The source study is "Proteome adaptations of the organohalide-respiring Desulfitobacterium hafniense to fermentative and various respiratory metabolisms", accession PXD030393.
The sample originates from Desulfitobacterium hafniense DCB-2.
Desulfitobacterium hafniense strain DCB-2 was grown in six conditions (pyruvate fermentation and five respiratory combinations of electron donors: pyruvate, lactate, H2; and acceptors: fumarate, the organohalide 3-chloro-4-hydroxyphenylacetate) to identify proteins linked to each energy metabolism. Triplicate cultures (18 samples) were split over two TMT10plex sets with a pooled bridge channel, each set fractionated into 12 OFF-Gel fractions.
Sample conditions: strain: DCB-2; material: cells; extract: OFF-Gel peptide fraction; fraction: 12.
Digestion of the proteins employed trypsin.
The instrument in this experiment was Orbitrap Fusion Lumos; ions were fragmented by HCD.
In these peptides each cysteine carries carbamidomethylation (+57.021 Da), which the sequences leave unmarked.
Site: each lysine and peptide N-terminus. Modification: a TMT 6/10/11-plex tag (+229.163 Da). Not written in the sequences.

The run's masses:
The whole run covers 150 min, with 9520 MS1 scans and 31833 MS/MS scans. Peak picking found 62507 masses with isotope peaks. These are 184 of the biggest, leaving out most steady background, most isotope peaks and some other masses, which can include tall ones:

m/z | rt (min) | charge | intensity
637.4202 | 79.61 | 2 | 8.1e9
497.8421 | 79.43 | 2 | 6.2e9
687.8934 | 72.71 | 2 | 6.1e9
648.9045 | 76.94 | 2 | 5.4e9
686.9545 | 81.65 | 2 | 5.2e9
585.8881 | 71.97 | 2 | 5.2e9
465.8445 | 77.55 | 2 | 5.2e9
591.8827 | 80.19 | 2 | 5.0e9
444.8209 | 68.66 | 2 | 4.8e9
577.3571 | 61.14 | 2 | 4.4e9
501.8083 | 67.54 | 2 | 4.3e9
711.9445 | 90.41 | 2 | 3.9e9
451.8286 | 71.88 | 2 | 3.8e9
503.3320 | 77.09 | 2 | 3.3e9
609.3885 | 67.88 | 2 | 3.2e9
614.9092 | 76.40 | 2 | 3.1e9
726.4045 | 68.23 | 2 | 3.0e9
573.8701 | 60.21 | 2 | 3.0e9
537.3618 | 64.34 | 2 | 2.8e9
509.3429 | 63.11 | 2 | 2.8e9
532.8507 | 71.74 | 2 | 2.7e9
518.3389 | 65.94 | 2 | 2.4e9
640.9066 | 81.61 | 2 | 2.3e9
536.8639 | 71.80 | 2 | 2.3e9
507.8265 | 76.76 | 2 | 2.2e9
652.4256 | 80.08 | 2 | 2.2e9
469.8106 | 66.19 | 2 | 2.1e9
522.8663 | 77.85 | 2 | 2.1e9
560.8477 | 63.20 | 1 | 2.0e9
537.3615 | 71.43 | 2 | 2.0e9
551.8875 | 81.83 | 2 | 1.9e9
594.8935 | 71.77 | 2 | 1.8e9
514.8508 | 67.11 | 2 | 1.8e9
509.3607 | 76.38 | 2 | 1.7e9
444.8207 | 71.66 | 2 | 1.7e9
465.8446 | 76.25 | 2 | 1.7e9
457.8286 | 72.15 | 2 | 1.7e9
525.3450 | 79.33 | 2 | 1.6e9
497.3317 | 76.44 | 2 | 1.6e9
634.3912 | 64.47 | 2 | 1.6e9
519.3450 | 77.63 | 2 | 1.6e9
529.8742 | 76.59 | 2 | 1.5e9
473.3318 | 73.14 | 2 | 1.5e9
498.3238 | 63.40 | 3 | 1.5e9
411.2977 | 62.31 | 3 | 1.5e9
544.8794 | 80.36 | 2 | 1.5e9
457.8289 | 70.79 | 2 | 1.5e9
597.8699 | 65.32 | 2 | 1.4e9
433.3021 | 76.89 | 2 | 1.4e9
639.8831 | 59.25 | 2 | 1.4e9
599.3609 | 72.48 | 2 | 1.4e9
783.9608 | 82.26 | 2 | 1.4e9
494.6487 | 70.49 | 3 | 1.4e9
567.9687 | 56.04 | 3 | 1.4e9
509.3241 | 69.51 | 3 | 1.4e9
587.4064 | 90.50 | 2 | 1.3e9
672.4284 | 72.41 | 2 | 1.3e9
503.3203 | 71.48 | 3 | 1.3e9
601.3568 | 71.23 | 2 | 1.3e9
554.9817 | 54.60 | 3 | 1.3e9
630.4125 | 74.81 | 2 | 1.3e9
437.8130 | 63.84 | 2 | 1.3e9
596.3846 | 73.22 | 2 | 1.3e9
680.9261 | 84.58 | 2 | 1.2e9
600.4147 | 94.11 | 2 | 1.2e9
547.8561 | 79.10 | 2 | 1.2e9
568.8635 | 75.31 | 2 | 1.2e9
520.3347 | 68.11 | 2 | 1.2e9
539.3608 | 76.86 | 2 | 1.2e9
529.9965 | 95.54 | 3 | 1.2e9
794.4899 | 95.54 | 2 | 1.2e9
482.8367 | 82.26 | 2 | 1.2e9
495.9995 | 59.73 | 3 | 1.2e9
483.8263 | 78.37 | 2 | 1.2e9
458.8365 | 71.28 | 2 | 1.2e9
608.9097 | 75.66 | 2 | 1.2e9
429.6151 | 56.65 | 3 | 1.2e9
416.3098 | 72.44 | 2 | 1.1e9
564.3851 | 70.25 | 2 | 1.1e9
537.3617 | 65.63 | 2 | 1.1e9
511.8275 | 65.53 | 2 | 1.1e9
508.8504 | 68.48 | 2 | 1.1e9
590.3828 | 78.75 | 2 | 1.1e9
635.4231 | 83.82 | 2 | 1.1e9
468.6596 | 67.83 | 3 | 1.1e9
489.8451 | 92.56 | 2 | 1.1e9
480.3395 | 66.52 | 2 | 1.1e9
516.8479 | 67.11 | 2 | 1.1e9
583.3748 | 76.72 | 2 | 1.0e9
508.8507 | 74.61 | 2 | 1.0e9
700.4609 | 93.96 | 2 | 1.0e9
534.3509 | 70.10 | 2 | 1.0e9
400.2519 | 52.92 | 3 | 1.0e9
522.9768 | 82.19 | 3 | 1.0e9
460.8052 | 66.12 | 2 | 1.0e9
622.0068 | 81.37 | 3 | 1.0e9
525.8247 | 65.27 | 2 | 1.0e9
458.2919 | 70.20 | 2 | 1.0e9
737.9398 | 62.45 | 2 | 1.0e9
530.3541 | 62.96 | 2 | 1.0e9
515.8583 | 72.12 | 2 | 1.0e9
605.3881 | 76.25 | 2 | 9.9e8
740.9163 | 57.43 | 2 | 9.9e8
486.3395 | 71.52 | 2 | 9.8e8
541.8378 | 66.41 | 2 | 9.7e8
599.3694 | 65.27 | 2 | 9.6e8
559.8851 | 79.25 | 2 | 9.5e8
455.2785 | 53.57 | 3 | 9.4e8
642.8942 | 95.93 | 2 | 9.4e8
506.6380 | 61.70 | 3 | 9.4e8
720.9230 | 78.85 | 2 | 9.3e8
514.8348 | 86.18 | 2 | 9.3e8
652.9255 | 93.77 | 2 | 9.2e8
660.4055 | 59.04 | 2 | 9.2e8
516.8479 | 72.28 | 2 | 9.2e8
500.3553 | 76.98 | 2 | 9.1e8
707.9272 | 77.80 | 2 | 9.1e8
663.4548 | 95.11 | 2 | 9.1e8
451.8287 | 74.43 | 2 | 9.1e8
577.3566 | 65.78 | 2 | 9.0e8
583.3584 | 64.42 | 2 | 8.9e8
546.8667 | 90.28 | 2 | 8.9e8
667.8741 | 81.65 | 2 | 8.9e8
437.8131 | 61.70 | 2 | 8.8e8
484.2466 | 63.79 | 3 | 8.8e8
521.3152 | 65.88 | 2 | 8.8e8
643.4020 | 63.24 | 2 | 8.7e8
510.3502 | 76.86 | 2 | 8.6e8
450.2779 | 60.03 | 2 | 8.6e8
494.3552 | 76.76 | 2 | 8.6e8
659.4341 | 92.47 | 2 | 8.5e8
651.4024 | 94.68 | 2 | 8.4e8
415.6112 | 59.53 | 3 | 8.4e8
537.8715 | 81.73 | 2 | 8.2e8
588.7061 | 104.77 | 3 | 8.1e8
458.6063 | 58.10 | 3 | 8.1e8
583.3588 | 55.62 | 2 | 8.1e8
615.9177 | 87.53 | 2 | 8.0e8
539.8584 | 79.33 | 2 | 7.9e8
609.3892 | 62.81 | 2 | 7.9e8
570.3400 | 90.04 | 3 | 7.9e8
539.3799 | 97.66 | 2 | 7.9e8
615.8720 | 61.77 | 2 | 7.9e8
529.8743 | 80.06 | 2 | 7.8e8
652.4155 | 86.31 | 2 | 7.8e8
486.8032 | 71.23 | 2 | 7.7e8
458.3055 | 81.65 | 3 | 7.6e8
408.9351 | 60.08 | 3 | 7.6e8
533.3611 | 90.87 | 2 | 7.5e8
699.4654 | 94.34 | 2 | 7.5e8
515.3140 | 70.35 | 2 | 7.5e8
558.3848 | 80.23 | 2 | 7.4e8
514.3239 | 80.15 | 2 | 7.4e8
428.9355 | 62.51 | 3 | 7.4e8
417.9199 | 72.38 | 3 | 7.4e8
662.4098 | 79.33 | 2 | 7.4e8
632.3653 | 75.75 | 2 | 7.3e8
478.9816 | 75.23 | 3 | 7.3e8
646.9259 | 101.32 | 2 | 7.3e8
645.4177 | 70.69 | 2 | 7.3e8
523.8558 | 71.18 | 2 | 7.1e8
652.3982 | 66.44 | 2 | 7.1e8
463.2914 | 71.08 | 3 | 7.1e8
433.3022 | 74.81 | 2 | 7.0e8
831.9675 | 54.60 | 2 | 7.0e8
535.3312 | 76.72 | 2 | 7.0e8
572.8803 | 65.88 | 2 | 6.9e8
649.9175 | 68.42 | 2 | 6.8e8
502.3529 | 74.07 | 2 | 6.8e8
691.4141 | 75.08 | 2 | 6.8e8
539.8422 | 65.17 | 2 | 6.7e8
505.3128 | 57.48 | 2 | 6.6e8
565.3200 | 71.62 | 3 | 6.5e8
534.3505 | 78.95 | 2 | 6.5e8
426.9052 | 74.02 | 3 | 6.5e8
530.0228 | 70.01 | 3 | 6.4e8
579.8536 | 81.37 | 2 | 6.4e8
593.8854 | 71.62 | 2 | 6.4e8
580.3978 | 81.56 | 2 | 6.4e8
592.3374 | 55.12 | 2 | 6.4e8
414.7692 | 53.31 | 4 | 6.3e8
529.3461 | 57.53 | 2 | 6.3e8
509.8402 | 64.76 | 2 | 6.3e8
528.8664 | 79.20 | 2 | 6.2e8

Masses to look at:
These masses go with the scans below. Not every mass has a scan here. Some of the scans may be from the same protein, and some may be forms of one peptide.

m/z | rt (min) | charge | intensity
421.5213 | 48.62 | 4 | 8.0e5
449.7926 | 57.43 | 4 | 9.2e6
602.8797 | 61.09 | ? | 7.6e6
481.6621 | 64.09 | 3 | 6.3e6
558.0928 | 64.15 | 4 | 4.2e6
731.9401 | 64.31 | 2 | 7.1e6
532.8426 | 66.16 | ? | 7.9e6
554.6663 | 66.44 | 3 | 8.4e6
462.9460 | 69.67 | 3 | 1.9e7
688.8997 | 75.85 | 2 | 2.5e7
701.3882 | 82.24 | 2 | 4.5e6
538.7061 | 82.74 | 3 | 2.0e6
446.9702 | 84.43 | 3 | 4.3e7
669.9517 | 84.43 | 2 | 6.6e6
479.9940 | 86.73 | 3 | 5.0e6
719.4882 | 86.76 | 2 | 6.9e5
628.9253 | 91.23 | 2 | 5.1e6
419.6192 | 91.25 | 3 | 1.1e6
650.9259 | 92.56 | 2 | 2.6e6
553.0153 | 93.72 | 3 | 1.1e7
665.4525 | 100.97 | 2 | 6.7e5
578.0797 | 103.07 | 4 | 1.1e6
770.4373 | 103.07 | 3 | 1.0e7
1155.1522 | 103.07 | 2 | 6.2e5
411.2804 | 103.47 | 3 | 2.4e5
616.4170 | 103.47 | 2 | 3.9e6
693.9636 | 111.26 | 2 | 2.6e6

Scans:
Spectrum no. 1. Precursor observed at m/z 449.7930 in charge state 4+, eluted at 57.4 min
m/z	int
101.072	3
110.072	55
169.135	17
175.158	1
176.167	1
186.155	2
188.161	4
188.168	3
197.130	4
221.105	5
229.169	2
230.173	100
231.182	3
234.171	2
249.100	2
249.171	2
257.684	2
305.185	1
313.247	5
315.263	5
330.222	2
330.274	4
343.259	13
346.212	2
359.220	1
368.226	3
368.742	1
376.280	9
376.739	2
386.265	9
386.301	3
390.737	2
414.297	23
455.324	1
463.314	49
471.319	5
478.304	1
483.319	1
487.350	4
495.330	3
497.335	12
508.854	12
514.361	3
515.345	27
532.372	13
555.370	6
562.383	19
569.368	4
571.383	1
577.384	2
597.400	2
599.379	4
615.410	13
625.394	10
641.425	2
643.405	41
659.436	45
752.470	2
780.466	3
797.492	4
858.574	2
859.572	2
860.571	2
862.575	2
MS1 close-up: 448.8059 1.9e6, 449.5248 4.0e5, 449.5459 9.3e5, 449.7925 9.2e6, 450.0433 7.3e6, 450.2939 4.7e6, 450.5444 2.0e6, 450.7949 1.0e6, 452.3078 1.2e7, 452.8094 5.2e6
Peak labels: 376.280: y1 +K; 463.314: y2 +S; 562.383: y3 +V; 659.436: y4 +P; 330.222: y4(2+); 508.854: y5(2+) +K; 577.384: y6(2+) +H; 343.259: b1 +L; 414.297: b2 +A; 515.345: b3 +T; 643.405: b4 +Q; 780.466: b5 +H; 390.737: b5(2+); 569.368: b6(2+) +K; 641.425: y4-H2O; 497.335: b3-H2O; 625.394: b4-H2O; 315.263: a1; 386.301: a2; 487.350: a3; 615.410: a4; 752.470: a5; 169.135: PV-CO internal; 197.130: PV internal; 455.324: KP internal; 495.330: HK internal; 101.072: Q immonium; 110.072: H immonium; 230.173: tag ion
Sequence: LATQHKPVSK
Est. probability: 99%

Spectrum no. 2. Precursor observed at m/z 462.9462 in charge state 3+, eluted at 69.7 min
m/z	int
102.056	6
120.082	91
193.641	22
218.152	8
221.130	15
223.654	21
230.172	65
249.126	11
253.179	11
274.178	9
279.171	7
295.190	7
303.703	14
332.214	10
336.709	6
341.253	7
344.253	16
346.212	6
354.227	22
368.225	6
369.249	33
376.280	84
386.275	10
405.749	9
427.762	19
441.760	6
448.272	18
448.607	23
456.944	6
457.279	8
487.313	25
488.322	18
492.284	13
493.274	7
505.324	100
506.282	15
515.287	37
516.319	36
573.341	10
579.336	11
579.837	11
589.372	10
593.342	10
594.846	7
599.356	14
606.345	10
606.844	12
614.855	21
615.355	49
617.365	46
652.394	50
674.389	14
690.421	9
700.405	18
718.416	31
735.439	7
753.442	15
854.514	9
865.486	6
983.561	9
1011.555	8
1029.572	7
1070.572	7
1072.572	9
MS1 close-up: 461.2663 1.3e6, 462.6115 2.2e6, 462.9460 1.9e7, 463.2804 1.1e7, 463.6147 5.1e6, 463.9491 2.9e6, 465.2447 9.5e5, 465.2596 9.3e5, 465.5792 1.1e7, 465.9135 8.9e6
Peak labels: 376.280: y1 +K; 505.324: y2 +E; 652.394: y3 +F; 753.442: y4 +T; 386.275: b1 +R; 193.641: b1(2+); 735.439: b4 +FTT; 368.225: b4(2+); 441.760: b5(2+) +F; 1011.555: b6 +E; 506.282: b6(2+); 487.313: y2-H2O; 516.319: b2-NH3; 617.365: b3-NH3; 718.416: b4-NH3; 865.486: b5-NH3; 983.561: a6; 456.944: precursor-H2O(3+); 221.130: FT-CO internal; 249.126: FT internal; 102.056: E immonium; 120.082: F immonium; 230.172: tag ion; 457.279: precursor-H2O(3+) iso1
Sequence: RFTTFEK
Est. probability: 99%

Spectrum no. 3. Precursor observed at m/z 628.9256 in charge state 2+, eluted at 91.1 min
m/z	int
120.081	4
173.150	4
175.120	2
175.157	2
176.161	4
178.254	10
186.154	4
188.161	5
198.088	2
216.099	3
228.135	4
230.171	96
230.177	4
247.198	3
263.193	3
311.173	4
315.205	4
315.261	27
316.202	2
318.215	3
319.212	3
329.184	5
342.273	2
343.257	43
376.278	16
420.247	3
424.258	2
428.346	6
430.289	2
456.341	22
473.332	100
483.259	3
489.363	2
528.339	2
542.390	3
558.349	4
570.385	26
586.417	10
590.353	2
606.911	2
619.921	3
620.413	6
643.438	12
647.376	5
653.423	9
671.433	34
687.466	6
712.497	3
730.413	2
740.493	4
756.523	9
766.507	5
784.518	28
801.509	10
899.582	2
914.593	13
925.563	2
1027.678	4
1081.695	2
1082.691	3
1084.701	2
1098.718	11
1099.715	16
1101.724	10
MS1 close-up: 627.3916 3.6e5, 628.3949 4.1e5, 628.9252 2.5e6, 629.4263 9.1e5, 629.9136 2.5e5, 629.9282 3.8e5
Peak labels: 376.278: y1 +K; 473.332: y2 +P; 586.417: y3 +L; 687.466: y4 +T; 801.509: y5 +N; 914.593: y6 +L; 343.257: b1 +L; 456.341: b2 +L; 570.385: b3 +N; 671.433: b4 +T; 784.518: b5 +L; 653.423: b4-H2O; 766.507: b5-H2O; 315.261: a1; 428.346: a2; 542.390: a3; 643.438: a4; 756.523: a5; 619.921: precursor-H2O(2+); 620.413: precursor-NH3(2+); 198.088: NT-H2O internal; 216.099: NT internal; 228.135: LN internal; 311.173: LNT-H2O internal; 329.184: LNT internal; 230.171: tag ion
Sequence: LLNTLPK
Est. probability: 99%

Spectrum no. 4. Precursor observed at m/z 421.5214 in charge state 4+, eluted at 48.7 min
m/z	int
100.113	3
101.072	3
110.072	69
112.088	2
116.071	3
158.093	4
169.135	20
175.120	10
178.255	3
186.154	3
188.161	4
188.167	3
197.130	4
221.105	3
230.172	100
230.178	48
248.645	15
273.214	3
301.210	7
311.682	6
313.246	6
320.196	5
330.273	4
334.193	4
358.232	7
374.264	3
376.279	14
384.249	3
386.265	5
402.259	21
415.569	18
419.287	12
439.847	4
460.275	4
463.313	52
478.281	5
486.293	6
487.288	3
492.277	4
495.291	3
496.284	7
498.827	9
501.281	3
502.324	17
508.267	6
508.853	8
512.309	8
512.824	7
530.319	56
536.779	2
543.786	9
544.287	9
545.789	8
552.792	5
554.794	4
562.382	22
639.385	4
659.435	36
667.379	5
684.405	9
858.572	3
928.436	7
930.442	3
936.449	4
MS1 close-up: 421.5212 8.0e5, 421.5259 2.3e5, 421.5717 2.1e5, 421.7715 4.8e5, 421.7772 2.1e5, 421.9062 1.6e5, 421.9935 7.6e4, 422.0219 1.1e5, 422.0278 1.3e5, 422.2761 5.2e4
Compared with scan 1, the neutral mass is about 113.09 Da lighter. Shared peaks include scan 1's y1, y2, y3, y4 and y5(2+). Shifted by that mass, divided by the ion's charge: scan 1's b2 to 301.210 (b1 here), b3 to 402.259 (b2 here), b4 to 530.319 (b3 here), b5 to 667.379 (b4 here), b5(2+) to 334.193 (b4(2+) here).
Peak labels: 376.279: y1 +K; 463.313: y2 +S; 562.382: y3 +V; 659.435: y4 +P; 508.853: y5(2+) +K; 301.210: b1 +A; 402.259: b2 +T; 530.319: b3 +Q; 667.379: b4 +H; 334.193: b4(2+); 512.824: b5(2+) +K; 384.249: b2-H2O; 512.309: b3-H2O; 273.214: a1; 374.264: a2; 502.324: a3; 639.385: a4; 169.135: PV-CO internal; 197.130: PV internal; 101.072: Q immonium; 110.072: H immonium; 230.172: tag ion
Sequence: ATQHKPVSK
Est. probability: 99%

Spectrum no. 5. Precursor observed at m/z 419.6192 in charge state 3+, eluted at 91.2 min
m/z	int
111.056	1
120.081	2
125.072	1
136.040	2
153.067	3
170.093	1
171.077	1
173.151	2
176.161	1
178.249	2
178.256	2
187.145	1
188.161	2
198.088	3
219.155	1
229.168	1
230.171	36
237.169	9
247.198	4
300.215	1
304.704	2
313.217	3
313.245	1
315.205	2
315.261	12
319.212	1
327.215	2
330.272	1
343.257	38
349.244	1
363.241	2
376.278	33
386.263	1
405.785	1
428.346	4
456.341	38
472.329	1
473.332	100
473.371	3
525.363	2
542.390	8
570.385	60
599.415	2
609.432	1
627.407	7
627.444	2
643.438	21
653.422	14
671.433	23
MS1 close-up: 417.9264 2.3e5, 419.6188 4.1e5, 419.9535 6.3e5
The same neutral mass as scan 3, in a different charge state and at about the same time. Shared peaks include scan 3's b1, b2, b3, b4, y1 and y2.
Peak labels: 376.278: y1 +K; 473.332: y2 +P; 237.169: y2(2+); 343.257: b1 +L; 456.341: b2 +L; 570.385: b3 +N; 671.433: b4 +T; 653.422: b4-H2O; 315.261: a1; 428.346: a2; 542.390: a3; 643.438: a4; 230.171: tag ion
Sequence: LLNTLPK
Est. probability: 98%

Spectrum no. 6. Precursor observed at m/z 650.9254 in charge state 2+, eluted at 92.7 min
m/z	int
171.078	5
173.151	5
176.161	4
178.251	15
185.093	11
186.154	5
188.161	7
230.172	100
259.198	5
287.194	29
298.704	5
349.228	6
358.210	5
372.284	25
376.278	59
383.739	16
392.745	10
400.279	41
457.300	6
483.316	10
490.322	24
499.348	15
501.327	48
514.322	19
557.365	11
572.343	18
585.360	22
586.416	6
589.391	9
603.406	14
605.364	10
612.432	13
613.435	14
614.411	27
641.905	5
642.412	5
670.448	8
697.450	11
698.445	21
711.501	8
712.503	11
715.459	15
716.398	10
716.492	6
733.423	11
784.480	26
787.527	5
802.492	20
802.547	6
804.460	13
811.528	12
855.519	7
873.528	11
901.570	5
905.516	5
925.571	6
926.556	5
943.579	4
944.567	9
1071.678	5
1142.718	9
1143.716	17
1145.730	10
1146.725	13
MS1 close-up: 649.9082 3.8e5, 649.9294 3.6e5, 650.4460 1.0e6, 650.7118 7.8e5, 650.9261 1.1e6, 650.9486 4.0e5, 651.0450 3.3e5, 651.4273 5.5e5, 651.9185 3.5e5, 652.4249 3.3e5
Peak labels: 376.278: y1 +K; 490.322: y2 +N; 603.406: y3 +L; 716.492: y4 +L; 787.527: y5 +A; 901.570: y6 +N; 287.194: b1 +G; 400.279: b2 +L; 514.322: b3 +N; 585.360: b4 +A; 698.445: b5 +L; 811.528: b6 +L; 925.571: b7 +N; 259.198: a1; 372.284: a2; 557.365: a4; 670.448: a5; 642.412: precursor-NH3(2+); 230.172: tag ion
Sequence: GLNALLNK
Est. probability: 99%
Apparently also in the isolation window: GIVLVVNK, 2+, precursor 650.45. Ions: 499.348: b3; 589.391: y3; 612.432: b4; 711.501: b5

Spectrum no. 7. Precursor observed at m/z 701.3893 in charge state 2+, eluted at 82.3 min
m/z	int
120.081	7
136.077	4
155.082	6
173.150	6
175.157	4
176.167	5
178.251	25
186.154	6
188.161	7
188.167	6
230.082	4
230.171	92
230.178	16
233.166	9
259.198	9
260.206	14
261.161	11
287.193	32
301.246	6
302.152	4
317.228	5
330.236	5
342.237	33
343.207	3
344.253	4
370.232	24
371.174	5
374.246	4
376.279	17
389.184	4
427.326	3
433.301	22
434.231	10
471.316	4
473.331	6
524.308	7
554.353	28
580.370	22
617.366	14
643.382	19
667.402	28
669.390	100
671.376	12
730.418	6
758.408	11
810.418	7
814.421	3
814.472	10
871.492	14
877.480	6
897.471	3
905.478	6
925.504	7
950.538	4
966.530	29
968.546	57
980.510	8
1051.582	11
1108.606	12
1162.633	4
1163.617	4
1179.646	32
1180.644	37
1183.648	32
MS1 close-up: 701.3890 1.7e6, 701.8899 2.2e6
Peak labels: 376.279: y1 +K; 433.301: y2 +G; 580.370: y3 +F; 667.402: y4 +S; 814.472: y5 +F; 871.492: y6 +G; 968.546: y7 +P; 287.193: b1 +G; 434.231: b2 +M[+15.9949]; 950.538: y7-H2O; 1051.582: y8-CH4SO; 370.232: b2-CH4SO; 524.308: b4-CH4SO; 671.376: b5-CH4SO; 758.408: b6-CH4SO; 905.478: b7-CH4SO; 259.198: a1; 669.390: precursor-CH4SO(2+); 302.152: PGF internal; 389.184: PGFS internal; 120.081: F immonium; 230.171: tag ion
Sequence: GM[+15.9949]PGFSFGK
Est. probability: 99%

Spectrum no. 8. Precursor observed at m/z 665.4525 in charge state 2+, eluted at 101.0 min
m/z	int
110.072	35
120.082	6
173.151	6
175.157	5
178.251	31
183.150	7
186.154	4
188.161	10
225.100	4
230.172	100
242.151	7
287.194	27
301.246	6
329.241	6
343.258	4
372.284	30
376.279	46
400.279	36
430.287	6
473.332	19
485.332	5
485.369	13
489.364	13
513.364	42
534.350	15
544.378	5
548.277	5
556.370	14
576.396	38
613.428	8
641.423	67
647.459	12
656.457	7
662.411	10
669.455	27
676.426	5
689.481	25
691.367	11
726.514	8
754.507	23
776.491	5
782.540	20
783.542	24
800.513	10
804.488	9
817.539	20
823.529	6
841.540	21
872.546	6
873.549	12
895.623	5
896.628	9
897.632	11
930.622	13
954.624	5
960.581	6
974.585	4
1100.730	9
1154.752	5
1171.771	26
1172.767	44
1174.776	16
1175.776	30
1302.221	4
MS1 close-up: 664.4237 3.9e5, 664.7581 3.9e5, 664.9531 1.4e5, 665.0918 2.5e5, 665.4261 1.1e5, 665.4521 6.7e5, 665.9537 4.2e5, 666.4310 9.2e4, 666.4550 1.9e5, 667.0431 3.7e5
Peak labels: 376.279: y1 +K; 489.364: y2 +L; 576.396: y3 +S; 689.481: y4 +I; 817.539: y5 +Q; 930.622: y6 +I; 287.194: b1 +G; 400.279: b2 +L; 513.364: b3 +I; 641.423: b4 +Q; 754.507: b5 +I; 841.540: b6 +S; 954.624: b7 +L; 800.513: y5-NH3; 823.529: b6-H2O; 372.284: a2; 485.369: a3; 613.428: a4; 726.514: a5; 242.151: IQ internal; 230.172: tag ion
Sequence: GLIQISLK
Est. probability: 99%
Apparently also in the isolation window: VVGALLLHSPIQGTK, 3+, precursor 664.42. Ions: 485.332: b3; 534.350: y3; 556.370: b4; 662.411: y4; 669.455: b5; 782.540: b6; 872.546: y6; 895.623: b7

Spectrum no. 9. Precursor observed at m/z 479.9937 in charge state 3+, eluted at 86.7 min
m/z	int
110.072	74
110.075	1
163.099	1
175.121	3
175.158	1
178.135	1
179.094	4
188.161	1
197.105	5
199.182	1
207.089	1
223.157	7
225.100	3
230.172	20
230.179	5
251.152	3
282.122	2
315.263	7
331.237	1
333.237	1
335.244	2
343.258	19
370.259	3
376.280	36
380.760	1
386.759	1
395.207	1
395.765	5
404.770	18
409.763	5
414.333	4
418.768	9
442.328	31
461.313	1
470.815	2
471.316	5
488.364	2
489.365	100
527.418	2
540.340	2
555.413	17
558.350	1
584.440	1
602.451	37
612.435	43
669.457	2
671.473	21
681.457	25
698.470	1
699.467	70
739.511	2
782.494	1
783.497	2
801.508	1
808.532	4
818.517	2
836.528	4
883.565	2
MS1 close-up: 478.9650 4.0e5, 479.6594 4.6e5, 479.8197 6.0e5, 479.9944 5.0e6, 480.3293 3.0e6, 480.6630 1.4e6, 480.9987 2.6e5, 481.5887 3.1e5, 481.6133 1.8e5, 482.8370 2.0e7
Peak labels: 376.280: y1 +K; 489.365: y2 +L; 602.451: y3 +I; 739.511: y4 +H; 370.259: y4(2+); 883.565: y6 +GS; 343.258: b1 +I; 442.328: b2 +V; 555.413: b3 +I; 612.435: b4 +G; 699.467: b5 +S; 836.528: b6 +H; 418.768: b6(2+); 584.440: y3-H2O; 808.532: y5-H2O; 404.770: y5-H2O(2+); 681.457: b5-H2O; 818.517: b6-H2O; 409.763: b6-H2O(2+); 315.263: a1; 414.333: a2; 527.418: a3; 671.473: a5; 197.105: SH-CO internal; 207.089: SH-H2O internal; 223.157: HI-CO internal; 225.100: SH internal; 251.152: HI internal; 282.122: GSH internal; 395.207: IGSH internal; 110.072: H immonium; 230.172: tag ion
Sequence: IVIGSHILK
Est. probability: 99%

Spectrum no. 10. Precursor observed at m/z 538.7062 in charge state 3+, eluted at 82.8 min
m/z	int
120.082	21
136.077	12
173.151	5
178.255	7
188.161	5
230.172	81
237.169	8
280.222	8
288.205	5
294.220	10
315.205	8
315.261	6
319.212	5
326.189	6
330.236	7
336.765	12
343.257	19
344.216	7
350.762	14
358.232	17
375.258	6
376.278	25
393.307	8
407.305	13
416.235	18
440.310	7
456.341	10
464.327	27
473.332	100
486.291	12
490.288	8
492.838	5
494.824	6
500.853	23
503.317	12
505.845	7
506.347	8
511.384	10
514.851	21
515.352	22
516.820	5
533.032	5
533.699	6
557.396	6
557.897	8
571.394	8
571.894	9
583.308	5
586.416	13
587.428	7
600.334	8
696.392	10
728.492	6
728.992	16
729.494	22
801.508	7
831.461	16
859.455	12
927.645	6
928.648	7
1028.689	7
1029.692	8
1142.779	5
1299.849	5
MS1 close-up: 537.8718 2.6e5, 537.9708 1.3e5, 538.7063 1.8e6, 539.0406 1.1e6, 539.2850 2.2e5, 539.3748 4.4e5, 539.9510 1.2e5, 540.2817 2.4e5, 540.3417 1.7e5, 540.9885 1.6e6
Against scan 3, the neutral mass is about 357.26 Da heavier. The peaks in common include that scan's y1, y2, y3 and y5. Shifted by that mass: scan 3's b3 to 927.645 (b4 here), b4 to 1028.689 (b5 here).
Peak labels: 376.278: y1 +K; 473.332: y2 +P; 237.169: y2(2+); 586.416: y3 +L; 801.508: y5 +NT; 587.428: b1 +K; 294.220: b1(2+); 350.762: b2(2+) +L; 407.305: b3(2+) +L; 927.645: b4 +N; 464.327: b4(2+); 1028.689: b5 +T; 514.851: b5(2+); 571.394: b6(2+) +L; 505.845: b5-H2O(2+); 533.032: precursor-NH3(3+); 230.172: tag ion; 506.347: b5-H2O(2+) iso1; 515.352: b5(2+) iso1; 571.894: b6(2+) iso1; 928.648: b4 iso1; 1029.692: b5 iso1
Sequence: KLLNTLPK
Est. probability: 99%

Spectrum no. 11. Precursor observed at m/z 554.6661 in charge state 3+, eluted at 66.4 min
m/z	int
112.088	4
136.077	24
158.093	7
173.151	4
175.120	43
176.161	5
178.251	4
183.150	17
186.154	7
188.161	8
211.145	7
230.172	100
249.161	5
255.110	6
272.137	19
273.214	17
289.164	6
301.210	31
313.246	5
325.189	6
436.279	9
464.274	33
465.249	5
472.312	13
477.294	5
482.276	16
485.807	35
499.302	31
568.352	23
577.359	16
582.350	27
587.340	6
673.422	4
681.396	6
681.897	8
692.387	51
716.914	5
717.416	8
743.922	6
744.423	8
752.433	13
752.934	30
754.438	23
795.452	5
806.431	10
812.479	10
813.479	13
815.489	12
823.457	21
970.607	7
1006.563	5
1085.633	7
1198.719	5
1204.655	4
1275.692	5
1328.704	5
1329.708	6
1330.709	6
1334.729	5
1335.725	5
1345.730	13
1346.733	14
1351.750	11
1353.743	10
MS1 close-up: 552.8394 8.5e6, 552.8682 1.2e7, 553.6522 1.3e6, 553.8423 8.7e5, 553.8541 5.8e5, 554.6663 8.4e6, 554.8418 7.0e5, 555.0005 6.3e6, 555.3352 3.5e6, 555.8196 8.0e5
Peak labels: 175.120: y1 +R; 289.164: y2 +N; 499.302: y4 +PI; 970.607: y6 +NK; 485.807: y6(2+); 1085.633: y7 +D; 1198.719: y8 +L; 681.396: y9(2+) +Y; 301.210: b1 +A; 464.274: b2 +Y; 577.359: b3 +L; 692.387: b4 +D; 806.431: b5 +N; 582.350: b6(2+) +K; 158.093: y1-NH3; 272.137: y2-NH3; 482.276: y4-NH3; 477.294: y6-NH3(2+); 273.214: a1; 436.279: a2; 183.150: PI-CO internal; 211.145: PI internal; 325.189: PIN internal; 472.312: NK internal; 587.340: DNK internal; 112.088: R-NH3 immonium; 136.077: Y immonium; 230.172: tag ion; 681.897: y9(2+) iso1
Sequence: AYLDNKPINR
Est. probability: 99%

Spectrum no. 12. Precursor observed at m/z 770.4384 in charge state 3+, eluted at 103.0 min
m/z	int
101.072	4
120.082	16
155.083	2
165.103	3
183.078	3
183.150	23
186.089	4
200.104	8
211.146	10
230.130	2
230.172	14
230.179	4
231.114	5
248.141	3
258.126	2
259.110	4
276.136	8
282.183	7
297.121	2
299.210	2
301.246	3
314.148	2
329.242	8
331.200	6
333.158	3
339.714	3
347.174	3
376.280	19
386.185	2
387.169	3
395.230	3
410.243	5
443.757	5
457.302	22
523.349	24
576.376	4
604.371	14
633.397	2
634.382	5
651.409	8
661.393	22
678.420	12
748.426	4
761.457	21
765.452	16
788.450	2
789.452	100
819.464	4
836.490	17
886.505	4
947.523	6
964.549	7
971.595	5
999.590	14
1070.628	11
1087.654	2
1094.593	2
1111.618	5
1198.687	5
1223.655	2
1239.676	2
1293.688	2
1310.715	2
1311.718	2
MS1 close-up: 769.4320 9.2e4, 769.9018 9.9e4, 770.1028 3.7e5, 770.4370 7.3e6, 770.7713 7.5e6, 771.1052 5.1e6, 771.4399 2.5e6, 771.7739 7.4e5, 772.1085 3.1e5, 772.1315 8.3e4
Peak labels: 376.280: y1 +K; 523.349: y2 +F; 651.409: y3 +Q; 765.452: y4 +N; 836.490: y5 +A; 964.549: y6 +Q; 1111.618: y7 +F; 1239.676: y8 +Q; 1310.715: y9 +A; 329.242: b1 +V; 457.302: b2 +Q; 604.371: b3 +F; 661.393: b4 +G; 789.452: b5 +Q; 886.505: b6 +P; 999.590: b7 +I; 1070.628: b8 +A; 1198.687: b9 +Q; 633.397: y3-H2O; 634.382: y3-NH3; 748.426: y4-NH3; 819.464: y5-NH3; 947.523: y6-NH3; 1094.593: y7-NH3; 1293.688: y9-NH3; 301.246: a1; 576.376: a3; 761.457: a5; 971.595: a7; 183.150: PI-CO internal; 186.089: GQ internal; 200.104: AQ internal; 211.146: PI internal; 248.141: QF-CO internal; 276.136: QF internal; 282.183: PIA internal; 314.148: QAN internal; 333.158: QFG internal; 347.174: AQF internal; 410.243: QPIA internal; 101.072: Q immonium; 120.082: F immonium; 230.172: tag ion; 1311.718: y9 iso1
Sequence: VQFGQPIAQFQANQFK
Est. probability: 99%

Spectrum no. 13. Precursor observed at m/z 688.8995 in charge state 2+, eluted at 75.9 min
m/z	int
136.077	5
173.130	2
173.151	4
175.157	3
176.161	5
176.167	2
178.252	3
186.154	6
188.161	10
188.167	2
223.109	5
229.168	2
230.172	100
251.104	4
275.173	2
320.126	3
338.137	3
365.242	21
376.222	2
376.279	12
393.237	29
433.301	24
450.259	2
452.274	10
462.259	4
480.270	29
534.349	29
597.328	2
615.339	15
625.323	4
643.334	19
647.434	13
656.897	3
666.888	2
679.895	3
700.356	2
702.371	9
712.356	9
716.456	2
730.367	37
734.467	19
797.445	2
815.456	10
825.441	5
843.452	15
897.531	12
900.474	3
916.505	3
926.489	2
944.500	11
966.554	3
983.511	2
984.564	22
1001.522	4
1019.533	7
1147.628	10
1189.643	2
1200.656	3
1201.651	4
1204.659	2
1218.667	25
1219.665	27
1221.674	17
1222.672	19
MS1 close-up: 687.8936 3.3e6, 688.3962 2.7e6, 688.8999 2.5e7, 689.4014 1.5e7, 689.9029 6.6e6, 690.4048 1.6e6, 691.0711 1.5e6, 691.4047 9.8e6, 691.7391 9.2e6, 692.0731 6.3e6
Peak labels: 376.279: y1 +K; 433.301: y2 +G; 534.349: y3 +T; 647.434: y4 +L; 734.467: y5 +S; 897.531: y6 +Y; 984.564: y7 +S; 393.237: b1 +Y; 480.270: b2 +S; 643.334: b3 +Y; 730.367: b4 +S; 843.452: b5 +L; 944.500: b6 +T; 1001.522: b7 +G; 716.456: y5-H2O; 966.554: y7-H2O; 462.259: b2-H2O; 625.323: b3-H2O; 712.356: b4-H2O; 825.441: b5-H2O; 926.489: b6-H2O; 983.511: b7-H2O; 365.242: a1; 452.274: a2; 615.339: a3; 702.371: a4; 815.456: a5; 916.505: a6; 679.895: precursor-H2O(2+); 223.109: SY-CO internal; 251.104: SY internal; 320.126: SYS-H2O internal; 338.137: SYS internal; 136.077: Y immonium; 230.172: tag ion
Sequence: YSYSLTGK
Est. probability: 99%

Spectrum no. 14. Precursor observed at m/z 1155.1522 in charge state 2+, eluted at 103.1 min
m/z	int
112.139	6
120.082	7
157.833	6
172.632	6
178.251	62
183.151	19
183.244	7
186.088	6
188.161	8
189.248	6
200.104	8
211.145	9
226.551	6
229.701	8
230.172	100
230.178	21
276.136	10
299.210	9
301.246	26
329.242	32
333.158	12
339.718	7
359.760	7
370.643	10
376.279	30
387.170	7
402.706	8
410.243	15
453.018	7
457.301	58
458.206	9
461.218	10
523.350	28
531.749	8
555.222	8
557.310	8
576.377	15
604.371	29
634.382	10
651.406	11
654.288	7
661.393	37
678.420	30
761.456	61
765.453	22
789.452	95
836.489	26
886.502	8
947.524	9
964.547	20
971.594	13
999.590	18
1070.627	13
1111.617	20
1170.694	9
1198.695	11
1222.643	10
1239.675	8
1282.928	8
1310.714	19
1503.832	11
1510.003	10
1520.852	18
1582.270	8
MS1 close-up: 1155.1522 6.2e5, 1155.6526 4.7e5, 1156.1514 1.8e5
Same neutral mass as scan 12, in a different charge state and at about the same time. The peaks in common include scan 12's y2, y3, y4, y5, y6, y7, y8 and y9.
Peak labels: 376.279: y1 +K; 523.350: y2 +F; 651.406: y3 +Q; 765.453: y4 +N; 836.489: y5 +A; 964.547: y6 +Q; 1111.617: y7 +F; 1239.675: y8 +Q; 1310.714: y9 +A; 1520.852: y11 +PI; 329.242: b1 +V; 457.301: b2 +Q; 604.371: b3 +F; 661.393: b4 +G; 789.452: b5 +Q; 886.502: b6 +P; 999.590: b7 +I; 1070.627: b8 +A; 1198.695: b9 +Q; 634.382: y3-NH3; 947.524: y6-NH3; 1222.643: y8-NH3; 1503.832: y11-NH3; 301.246: a1; 576.377: a3; 761.456: a5; 971.594: a7; 1170.694: a9; 183.151: PI-CO internal; 186.088: GQ internal; 200.104: AQ internal; 211.145: PI internal; 276.136: QF internal; 333.158: QFG internal; 410.243: QPIA internal; 461.218: QFGQ internal; 557.310: PIAQF internal; 120.082: F immonium; 230.172: tag ion
Sequence: VQFGQPIAQFQANQFK
Est. probability: 99%

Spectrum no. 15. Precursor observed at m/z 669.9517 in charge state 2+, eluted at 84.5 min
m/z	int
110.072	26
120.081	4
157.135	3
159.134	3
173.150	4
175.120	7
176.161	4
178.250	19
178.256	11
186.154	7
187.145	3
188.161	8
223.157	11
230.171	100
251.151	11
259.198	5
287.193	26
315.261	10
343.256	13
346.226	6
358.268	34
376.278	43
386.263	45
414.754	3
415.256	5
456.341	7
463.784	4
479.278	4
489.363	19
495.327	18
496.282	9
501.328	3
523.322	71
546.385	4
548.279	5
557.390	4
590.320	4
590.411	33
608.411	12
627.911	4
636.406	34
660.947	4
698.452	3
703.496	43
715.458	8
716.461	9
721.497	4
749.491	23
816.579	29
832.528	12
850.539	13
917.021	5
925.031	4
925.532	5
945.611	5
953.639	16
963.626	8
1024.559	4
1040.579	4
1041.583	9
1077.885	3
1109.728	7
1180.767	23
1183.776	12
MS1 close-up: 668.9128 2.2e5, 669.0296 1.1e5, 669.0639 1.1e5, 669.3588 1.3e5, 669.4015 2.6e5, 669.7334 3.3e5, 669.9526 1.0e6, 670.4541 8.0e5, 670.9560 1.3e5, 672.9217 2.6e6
Peak labels: 376.278: y1 +K; 489.363: y2 +L; 590.411: y3 +T; 703.496: y4 +L; 816.579: y5 +L; 953.639: y6 +H; 287.193: b1 +G; 386.263: b2 +V; 523.322: b3 +H; 636.406: b4 +L; 749.491: b5 +L; 850.539: b6 +T; 963.626: b7 +L; 832.528: b6-H2O; 945.611: b7-H2O; 259.198: a1; 358.268: a2; 495.327: a3; 608.411: a4; 721.497: a5; 660.947: precursor-H2O(2+); 223.157: HL-CO internal; 251.151: HL internal; 110.072: H immonium; 230.171: tag ion
Sequence: GVHLLTLK
Est. probability: 99%

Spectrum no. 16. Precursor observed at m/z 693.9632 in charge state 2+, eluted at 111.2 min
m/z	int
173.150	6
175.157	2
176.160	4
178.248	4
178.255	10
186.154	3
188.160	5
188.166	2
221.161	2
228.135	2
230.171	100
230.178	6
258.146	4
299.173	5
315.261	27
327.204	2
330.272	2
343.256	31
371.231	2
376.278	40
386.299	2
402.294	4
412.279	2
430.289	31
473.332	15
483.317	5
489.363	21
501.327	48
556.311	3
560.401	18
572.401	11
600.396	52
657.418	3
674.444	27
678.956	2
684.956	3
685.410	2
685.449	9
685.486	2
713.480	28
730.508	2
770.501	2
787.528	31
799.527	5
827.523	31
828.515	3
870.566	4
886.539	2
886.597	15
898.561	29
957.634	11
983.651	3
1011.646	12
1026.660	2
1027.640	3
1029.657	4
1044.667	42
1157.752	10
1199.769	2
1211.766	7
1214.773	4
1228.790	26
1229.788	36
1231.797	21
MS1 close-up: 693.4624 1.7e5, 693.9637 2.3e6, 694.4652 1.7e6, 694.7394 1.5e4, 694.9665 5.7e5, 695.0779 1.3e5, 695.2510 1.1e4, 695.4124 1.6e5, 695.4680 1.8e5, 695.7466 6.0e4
Peak labels: 376.278: y1 +K; 489.363: y2 +L; 560.401: y3 +A; 674.444: y4 +N; 787.528: y5 +L; 886.597: y6 +V; 957.634: y7 +A; 1044.667: y8 +S; 343.256: b1 +I; 430.289: b2 +S; 501.327: b3 +A; 600.396: b4 +V; 713.480: b5 +L; 827.523: b6 +N; 898.561: b7 +A; 1011.646: b8 +L; 657.418: y4-NH3; 770.501: y5-NH3; 1026.660: y8-H2O; 1027.640: y8-NH3; 412.279: b2-H2O; 483.317: b3-H2O; 315.261: a1; 402.294: a2; 473.332: a3; 572.401: a4; 685.486: a5; 799.527: a6; 870.566: a7; 983.651: a8; 684.956: precursor-H2O(2+); 685.449: precursor-NH3(2+); 228.135: LN internal; 258.146: SAV internal; 299.173: LNA internal; 327.204: VLN internal; 371.231: SAVL internal; 230.171: tag ion
Sequence: ISAVLNALK
Est. probability: 99%

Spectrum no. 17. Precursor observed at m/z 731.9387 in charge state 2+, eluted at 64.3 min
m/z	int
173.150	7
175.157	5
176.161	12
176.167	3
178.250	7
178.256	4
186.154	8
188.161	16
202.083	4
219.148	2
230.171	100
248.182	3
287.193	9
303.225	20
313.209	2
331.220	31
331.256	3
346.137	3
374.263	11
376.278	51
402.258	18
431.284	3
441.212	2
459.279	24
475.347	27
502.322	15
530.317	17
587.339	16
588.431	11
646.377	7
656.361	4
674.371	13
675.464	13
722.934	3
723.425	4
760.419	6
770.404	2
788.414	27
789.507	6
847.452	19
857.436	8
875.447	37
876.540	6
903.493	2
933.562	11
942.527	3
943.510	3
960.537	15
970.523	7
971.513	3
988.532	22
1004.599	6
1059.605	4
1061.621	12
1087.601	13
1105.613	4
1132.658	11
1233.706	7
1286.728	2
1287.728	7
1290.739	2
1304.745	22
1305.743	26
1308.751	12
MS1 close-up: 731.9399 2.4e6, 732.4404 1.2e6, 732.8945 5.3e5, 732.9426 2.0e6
Peak labels: 376.278: y1 +K; 475.347: y2 +V; 588.431: y3 +L; 675.464: y4 +S; 789.507: y5 +N; 876.540: y6 +S; 933.562: y7 +G; 1004.599: y8 +A; 1061.621: y9 +G; 1132.658: y10 +A; 331.220: b1 +T; 402.258: b2 +A; 459.279: b3 +G; 530.317: b4 +A; 587.339: b5 +G; 674.371: b6 +S; 788.414: b7 +N; 875.447: b8 +S; 988.532: b9 +L; 1087.601: b10 +V; 656.361: b6-H2O; 770.404: b7-H2O; 857.436: b8-H2O; 970.523: b9-H2O; 971.513: b9-NH3; 303.225: a1; 374.263: a2; 431.284: a3; 502.322: a4; 646.377: a6; 760.419: a7; 847.452: a8; 960.537: a9; 1059.605: a10; 722.934: precursor-H2O(2+); 723.425: precursor-NH3(2+); 202.083: SN internal; 346.137: GSNS internal; 230.171: tag ion
Sequence: TAGAGSNSLVK
Est. probability: 99%

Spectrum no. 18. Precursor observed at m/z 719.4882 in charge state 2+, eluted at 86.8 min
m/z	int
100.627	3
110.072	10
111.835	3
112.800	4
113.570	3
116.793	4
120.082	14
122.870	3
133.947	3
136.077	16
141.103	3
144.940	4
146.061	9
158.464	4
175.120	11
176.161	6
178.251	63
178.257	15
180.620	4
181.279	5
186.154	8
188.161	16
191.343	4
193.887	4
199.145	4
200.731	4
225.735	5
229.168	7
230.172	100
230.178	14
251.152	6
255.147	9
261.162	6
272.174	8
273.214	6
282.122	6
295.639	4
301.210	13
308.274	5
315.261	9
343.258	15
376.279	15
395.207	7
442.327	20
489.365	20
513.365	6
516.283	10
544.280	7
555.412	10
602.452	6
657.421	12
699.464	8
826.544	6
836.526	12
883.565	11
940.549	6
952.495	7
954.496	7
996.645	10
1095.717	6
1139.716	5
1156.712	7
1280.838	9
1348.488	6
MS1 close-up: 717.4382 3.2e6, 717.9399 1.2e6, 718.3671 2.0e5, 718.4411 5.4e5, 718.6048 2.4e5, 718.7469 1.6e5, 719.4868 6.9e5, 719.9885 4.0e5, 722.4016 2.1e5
Same neutral mass as scan 9, at another charge and at about the same time. Recurring here: scan 9's b2, b3, b5, b6, y1, y2, y3 and y6.
Peak labels: 376.279: y1 +K; 489.365: y2 +L; 602.452: y3 +I; 826.544: y5 +SH; 883.565: y6 +G; 996.645: y7 +I; 1095.717: y8 +V; 343.258: b1 +I; 442.327: b2 +V; 555.412: b3 +I; 699.464: b5 +GS; 836.526: b6 +H; 315.261: a1; 282.122: GSH internal; 395.207: IGSH internal; 110.072: H immonium; 230.172: tag ion
Sequence: IVIGSHILK
Est. probability: 99%

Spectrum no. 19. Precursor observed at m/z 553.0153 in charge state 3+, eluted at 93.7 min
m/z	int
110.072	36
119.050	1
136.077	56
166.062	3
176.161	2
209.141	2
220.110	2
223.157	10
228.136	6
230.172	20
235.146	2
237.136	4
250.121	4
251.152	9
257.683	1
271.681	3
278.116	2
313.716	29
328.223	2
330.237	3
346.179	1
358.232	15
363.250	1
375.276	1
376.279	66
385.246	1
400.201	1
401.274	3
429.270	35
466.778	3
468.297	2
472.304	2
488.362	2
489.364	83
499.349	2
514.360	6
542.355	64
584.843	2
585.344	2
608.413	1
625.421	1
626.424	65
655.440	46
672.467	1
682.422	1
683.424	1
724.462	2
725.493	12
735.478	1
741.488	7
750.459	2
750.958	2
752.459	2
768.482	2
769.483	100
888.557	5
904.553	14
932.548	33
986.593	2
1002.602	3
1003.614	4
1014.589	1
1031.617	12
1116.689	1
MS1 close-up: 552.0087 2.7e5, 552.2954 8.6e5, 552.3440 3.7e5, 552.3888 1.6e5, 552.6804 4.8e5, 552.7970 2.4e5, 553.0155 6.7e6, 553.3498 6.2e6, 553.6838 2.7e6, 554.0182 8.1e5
Peak labels: 376.279: y1 +K; 489.364: y2 +L; 626.424: y3 +H; 313.716: y3(2+); 725.493: y4 +V; 363.250: y4(2+); 888.557: y5 +Y; 1002.602: y6 +N; 358.232: b1 +Q; 429.270: b2 +A; 542.355: b3 +L; 655.440: b4 +L; 769.483: b5 +N; 932.548: b6 +Y; 1031.617: b7 +V; 584.843: b8(2+) +H; 608.413: y3-H2O; 752.459: b5-NH3; 1014.589: b7-NH3; 330.237: a1; 401.274: a2; 514.360: a3; 741.488: a5; 904.553: a6; 209.141: VH-CO internal; 223.157: HL-CO internal; 228.136: LN internal; 237.136: VH internal; 250.121: NY-CO internal; 251.152: HL internal; 278.116: NY internal; 400.201: YVH internal; 110.072: H immonium; 136.077: Y immonium; 230.172: tag ion; 585.344: b8(2+) iso1
Sequence: QALLNYVHLK
Est. probability: 99%

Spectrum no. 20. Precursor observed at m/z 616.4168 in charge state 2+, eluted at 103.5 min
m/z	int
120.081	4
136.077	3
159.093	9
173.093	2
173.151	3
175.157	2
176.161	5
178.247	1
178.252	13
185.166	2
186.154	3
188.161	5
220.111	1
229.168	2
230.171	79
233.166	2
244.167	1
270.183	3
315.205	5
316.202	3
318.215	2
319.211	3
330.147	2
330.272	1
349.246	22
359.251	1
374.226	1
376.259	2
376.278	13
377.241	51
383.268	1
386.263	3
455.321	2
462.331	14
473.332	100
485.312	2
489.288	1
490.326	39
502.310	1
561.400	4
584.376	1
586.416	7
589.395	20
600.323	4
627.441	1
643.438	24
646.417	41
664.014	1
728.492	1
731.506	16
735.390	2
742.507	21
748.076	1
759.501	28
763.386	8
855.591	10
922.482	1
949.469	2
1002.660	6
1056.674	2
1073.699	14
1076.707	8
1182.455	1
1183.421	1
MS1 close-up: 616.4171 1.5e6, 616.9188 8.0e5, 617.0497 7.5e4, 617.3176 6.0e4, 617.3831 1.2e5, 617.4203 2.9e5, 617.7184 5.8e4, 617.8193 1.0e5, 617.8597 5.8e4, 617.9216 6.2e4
Peak labels: 376.278: y1 +K; 473.332: y2 +P; 586.416: y3 +L; 643.438: y4 +G; 742.507: y5 +V; 855.591: y6 +I; 377.241: b1 +F; 490.326: b2 +I; 589.395: b3 +V; 646.417: b4 +G; 759.501: b5 +L; 359.251: y1-NH3; 455.321: y2-H2O; 349.246: a1; 462.331: a2; 561.400: a3; 731.506: a5; 270.183: IVG internal; 383.268: IVGL internal; 120.081: F immonium; 230.171: tag ion
Sequence: FIVGLPK
Est. probability: 99%

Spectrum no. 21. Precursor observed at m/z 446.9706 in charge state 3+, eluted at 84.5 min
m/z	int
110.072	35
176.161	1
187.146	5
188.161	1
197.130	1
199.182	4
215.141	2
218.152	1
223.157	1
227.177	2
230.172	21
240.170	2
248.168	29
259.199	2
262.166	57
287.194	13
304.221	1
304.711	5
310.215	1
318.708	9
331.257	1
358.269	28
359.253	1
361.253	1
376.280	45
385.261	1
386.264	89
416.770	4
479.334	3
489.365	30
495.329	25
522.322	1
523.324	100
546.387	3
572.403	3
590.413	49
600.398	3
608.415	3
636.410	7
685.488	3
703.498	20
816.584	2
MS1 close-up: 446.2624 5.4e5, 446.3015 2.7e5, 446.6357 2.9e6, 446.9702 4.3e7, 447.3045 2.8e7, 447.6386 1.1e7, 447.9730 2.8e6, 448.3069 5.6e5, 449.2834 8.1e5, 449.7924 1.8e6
The same neutral mass as scan 15, in a different charge state and at about the same time. Recurring here: scan 15's b2, b3, b4, y1, y2, y3, y4 and y5.
Peak labels: 376.280: y1 +K; 489.365: y2 +L; 590.413: y3 +T; 703.498: y4 +L; 816.584: y5 +L; 287.194: b1 +G; 386.264: b2 +V; 523.324: b3 +H; 262.166: b3(2+); 636.410: b4 +L; 318.708: b4(2+); 359.253: y1-NH3; 572.403: y3-H2O; 685.488: y4-H2O; 416.770: b6-H2O(2+); 259.199: a1; 358.269: a2; 495.329: a3; 608.415: a4; 187.146: LT-CO internal; 197.130: LT-H2O internal; 199.182: LL-CO internal; 215.141: LT internal; 227.177: LL internal; 110.072: H immonium; 230.172: tag ion
Sequence: GVHLLTLK
Est. probability: 99%

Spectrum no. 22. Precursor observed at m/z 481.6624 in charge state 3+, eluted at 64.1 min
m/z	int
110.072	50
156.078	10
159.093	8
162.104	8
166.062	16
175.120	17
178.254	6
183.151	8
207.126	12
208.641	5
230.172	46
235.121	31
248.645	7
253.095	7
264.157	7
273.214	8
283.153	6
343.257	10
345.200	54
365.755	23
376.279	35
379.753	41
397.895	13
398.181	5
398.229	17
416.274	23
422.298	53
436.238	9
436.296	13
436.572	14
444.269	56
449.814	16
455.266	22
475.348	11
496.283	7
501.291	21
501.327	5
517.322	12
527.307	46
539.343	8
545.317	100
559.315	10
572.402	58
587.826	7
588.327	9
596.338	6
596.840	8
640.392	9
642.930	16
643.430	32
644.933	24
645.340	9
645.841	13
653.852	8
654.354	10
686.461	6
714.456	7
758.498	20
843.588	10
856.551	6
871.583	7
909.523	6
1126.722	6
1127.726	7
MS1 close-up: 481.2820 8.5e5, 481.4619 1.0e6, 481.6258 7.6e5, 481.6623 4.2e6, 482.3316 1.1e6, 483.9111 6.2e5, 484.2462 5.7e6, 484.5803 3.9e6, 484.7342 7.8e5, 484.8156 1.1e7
Peak labels: 376.279: y1 +K; 475.348: y2 +V; 572.402: y3 +P; 856.551: y6 +GNI; 758.498: b3 +KGN; 379.753: b3(2+); 871.583: b4 +I; 436.296: b4(2+); 843.588: a4; 230.172: tag ion
Sequence: KGNIPVK
Est. probability: 98%

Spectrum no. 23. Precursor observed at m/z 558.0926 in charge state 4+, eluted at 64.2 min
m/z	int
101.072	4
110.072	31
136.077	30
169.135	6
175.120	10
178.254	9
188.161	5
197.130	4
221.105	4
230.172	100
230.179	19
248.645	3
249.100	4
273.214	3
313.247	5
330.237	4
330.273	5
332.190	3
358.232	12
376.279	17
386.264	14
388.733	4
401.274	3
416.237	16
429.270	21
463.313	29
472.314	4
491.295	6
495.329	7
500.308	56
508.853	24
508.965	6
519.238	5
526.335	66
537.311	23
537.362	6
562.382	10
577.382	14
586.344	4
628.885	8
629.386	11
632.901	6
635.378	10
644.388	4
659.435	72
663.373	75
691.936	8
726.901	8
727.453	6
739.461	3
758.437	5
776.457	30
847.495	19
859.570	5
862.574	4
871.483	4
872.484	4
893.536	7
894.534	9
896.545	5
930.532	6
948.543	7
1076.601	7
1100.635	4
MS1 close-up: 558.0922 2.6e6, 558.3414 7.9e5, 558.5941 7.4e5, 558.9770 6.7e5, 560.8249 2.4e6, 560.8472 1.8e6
Compared with scan 1, the neutral mass is about 433.20 Da heavier. Recurring here: that scan's y1, y2, y3, y4, y5(2+) and y6(2+). Moved by the same mass: scan 1's b1 to 776.457 (b5 here), b2 to 847.495 (b6 here), b3 to 948.543 (b7 here), b4 to 1076.601 (b8 here).
Peak labels: 376.279: y1 +K; 463.313: y2 +S; 562.382: y3 +V; 659.435: y4 +P; 508.853: y5(2+) +K; 577.382: y6(2+) +H; 691.936: y8(2+) +TQ; 727.453: y9(2+) +A; 358.232: b1 +Q; 429.270: b2 +A; 500.308: b3 +A; 663.373: b4 +Y; 776.457: b5 +L; 847.495: b6 +A; 948.543: b7 +T; 1076.601: b8 +Q; 632.901: y7-NH3(2+); 930.532: b7-H2O; 330.237: a1; 401.274: a2; 472.314: a3; 635.378: a4; 169.135: PV-CO internal; 197.130: PV internal; 495.329: HK internal; 101.072: Q immonium; 110.072: H immonium; 136.077: Y immonium; 230.172: tag ion
Sequence: QAAYLATQHKPVSK
Est. probability: 99%

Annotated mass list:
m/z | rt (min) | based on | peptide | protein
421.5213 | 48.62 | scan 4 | ATQHKPVSK | Acyl-CoA dehydrogenase domain protein (B8FXG7)
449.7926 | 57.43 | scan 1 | LATQHKPVSK | Acyl-CoA dehydrogenase domain protein (B8FXG7)
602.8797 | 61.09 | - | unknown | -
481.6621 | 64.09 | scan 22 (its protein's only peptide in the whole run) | KGNIPVK | DUF1905 domain-containing protein (B8FTB9) (rests on one peptide)
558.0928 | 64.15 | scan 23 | QAAYLATQHKPVSK | Acyl-CoA dehydrogenase domain protein (B8FXG7)
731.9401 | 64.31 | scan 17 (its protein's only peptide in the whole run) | TAGAGSNSLVK | Acyltransferase 3 (B8FQX4) (rests on one peptide)
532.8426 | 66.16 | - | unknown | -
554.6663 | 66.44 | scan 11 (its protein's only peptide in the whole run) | AYLDNKPINR | D-isomer specific 2-hydroxyacid dehydrogenase NAD-binding (B8FRX8) (rests on one peptide)
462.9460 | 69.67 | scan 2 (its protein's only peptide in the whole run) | RFTTFEK | nrdR (rests on one peptide)
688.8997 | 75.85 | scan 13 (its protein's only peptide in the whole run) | YSYSLTGK | Peptidoglycan-binding LysM (B8FS48) (rests on one peptide)
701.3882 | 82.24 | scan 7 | GM[+15.9949]PGFSFGK | Acyl-CoA dehydrogenase domain protein (B8FXG7)
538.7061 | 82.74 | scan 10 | KLLNTLPK | Arsenical resistance operon trans-acting repressor ArsD (B8G133)
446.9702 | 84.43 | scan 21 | GVHLLTLK | Transcriptional regulatory protein (B8G181)
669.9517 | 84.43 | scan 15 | GVHLLTLK | Transcriptional regulatory protein (B8G181)
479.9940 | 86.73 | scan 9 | IVIGSHILK | Acyl-CoA dehydrogenase domain protein (B8FXG7)
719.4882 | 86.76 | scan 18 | IVIGSHILK | Acyl-CoA dehydrogenase domain protein (B8FXG7)
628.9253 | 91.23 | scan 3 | LLNTLPK | Arsenical resistance operon trans-acting repressor ArsD (B8G133)
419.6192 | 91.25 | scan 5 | LLNTLPK | Arsenical resistance operon trans-acting repressor ArsD (B8G133)
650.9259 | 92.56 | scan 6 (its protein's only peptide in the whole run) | GLNALLNK | Type II secretion system protein (B8FQB1) (rests on one peptide)
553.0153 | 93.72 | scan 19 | QALLNYVHLK | Transcriptional regulatory protein (B8G181)
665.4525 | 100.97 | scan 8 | GLIQISLK | histidine kinase (B8FYH9)
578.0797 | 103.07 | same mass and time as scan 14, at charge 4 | VQFGQPIAQFQANQFK | Acyl-CoA dehydrogenase domain protein (B8FXG7)
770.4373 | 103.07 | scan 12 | VQFGQPIAQFQANQFK | Acyl-CoA dehydrogenase domain protein (B8FXG7)
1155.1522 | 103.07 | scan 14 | VQFGQPIAQFQANQFK | Acyl-CoA dehydrogenase domain protein (B8FXG7)
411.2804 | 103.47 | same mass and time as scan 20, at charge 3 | FIVGLPK | histidine kinase (B8FYH9)
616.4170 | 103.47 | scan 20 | FIVGLPK | histidine kinase (B8FYH9)
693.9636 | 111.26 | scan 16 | ISAVLNALK | Arsenical resistance operon trans-acting repressor ArsD (B8G133)

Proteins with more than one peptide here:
- Scans 1, 4, 7, 9, 12, 14, 18 and 23: 6 peptides of Acyl-CoA dehydrogenase domain protein (Dhaf_2863, B8FXG7). These scans cover residues 189-197, 269-284, 301-314 and 371-379 of its 380 residues.
- Scans 3, 5, 10 and 16: 3 peptides of Arsenical resistance operon trans-acting repressor ArsD (Dhaf_1190, B8G133). These scans cover residues 29-37 and 110-117 of its 129 residues.
- Scans 8 and 20: 2 peptides of histidine kinase (Dhaf_1006, B8FYH9). These scans cover residues 416-423 and 496-502 of its 503 residues.
- Scans 15, 19 and 21: 2 peptides of Transcriptional regulatory protein (Dhaf_1239, B8G181). These scans cover residues 116-125 and 158-165 of its 225 residues.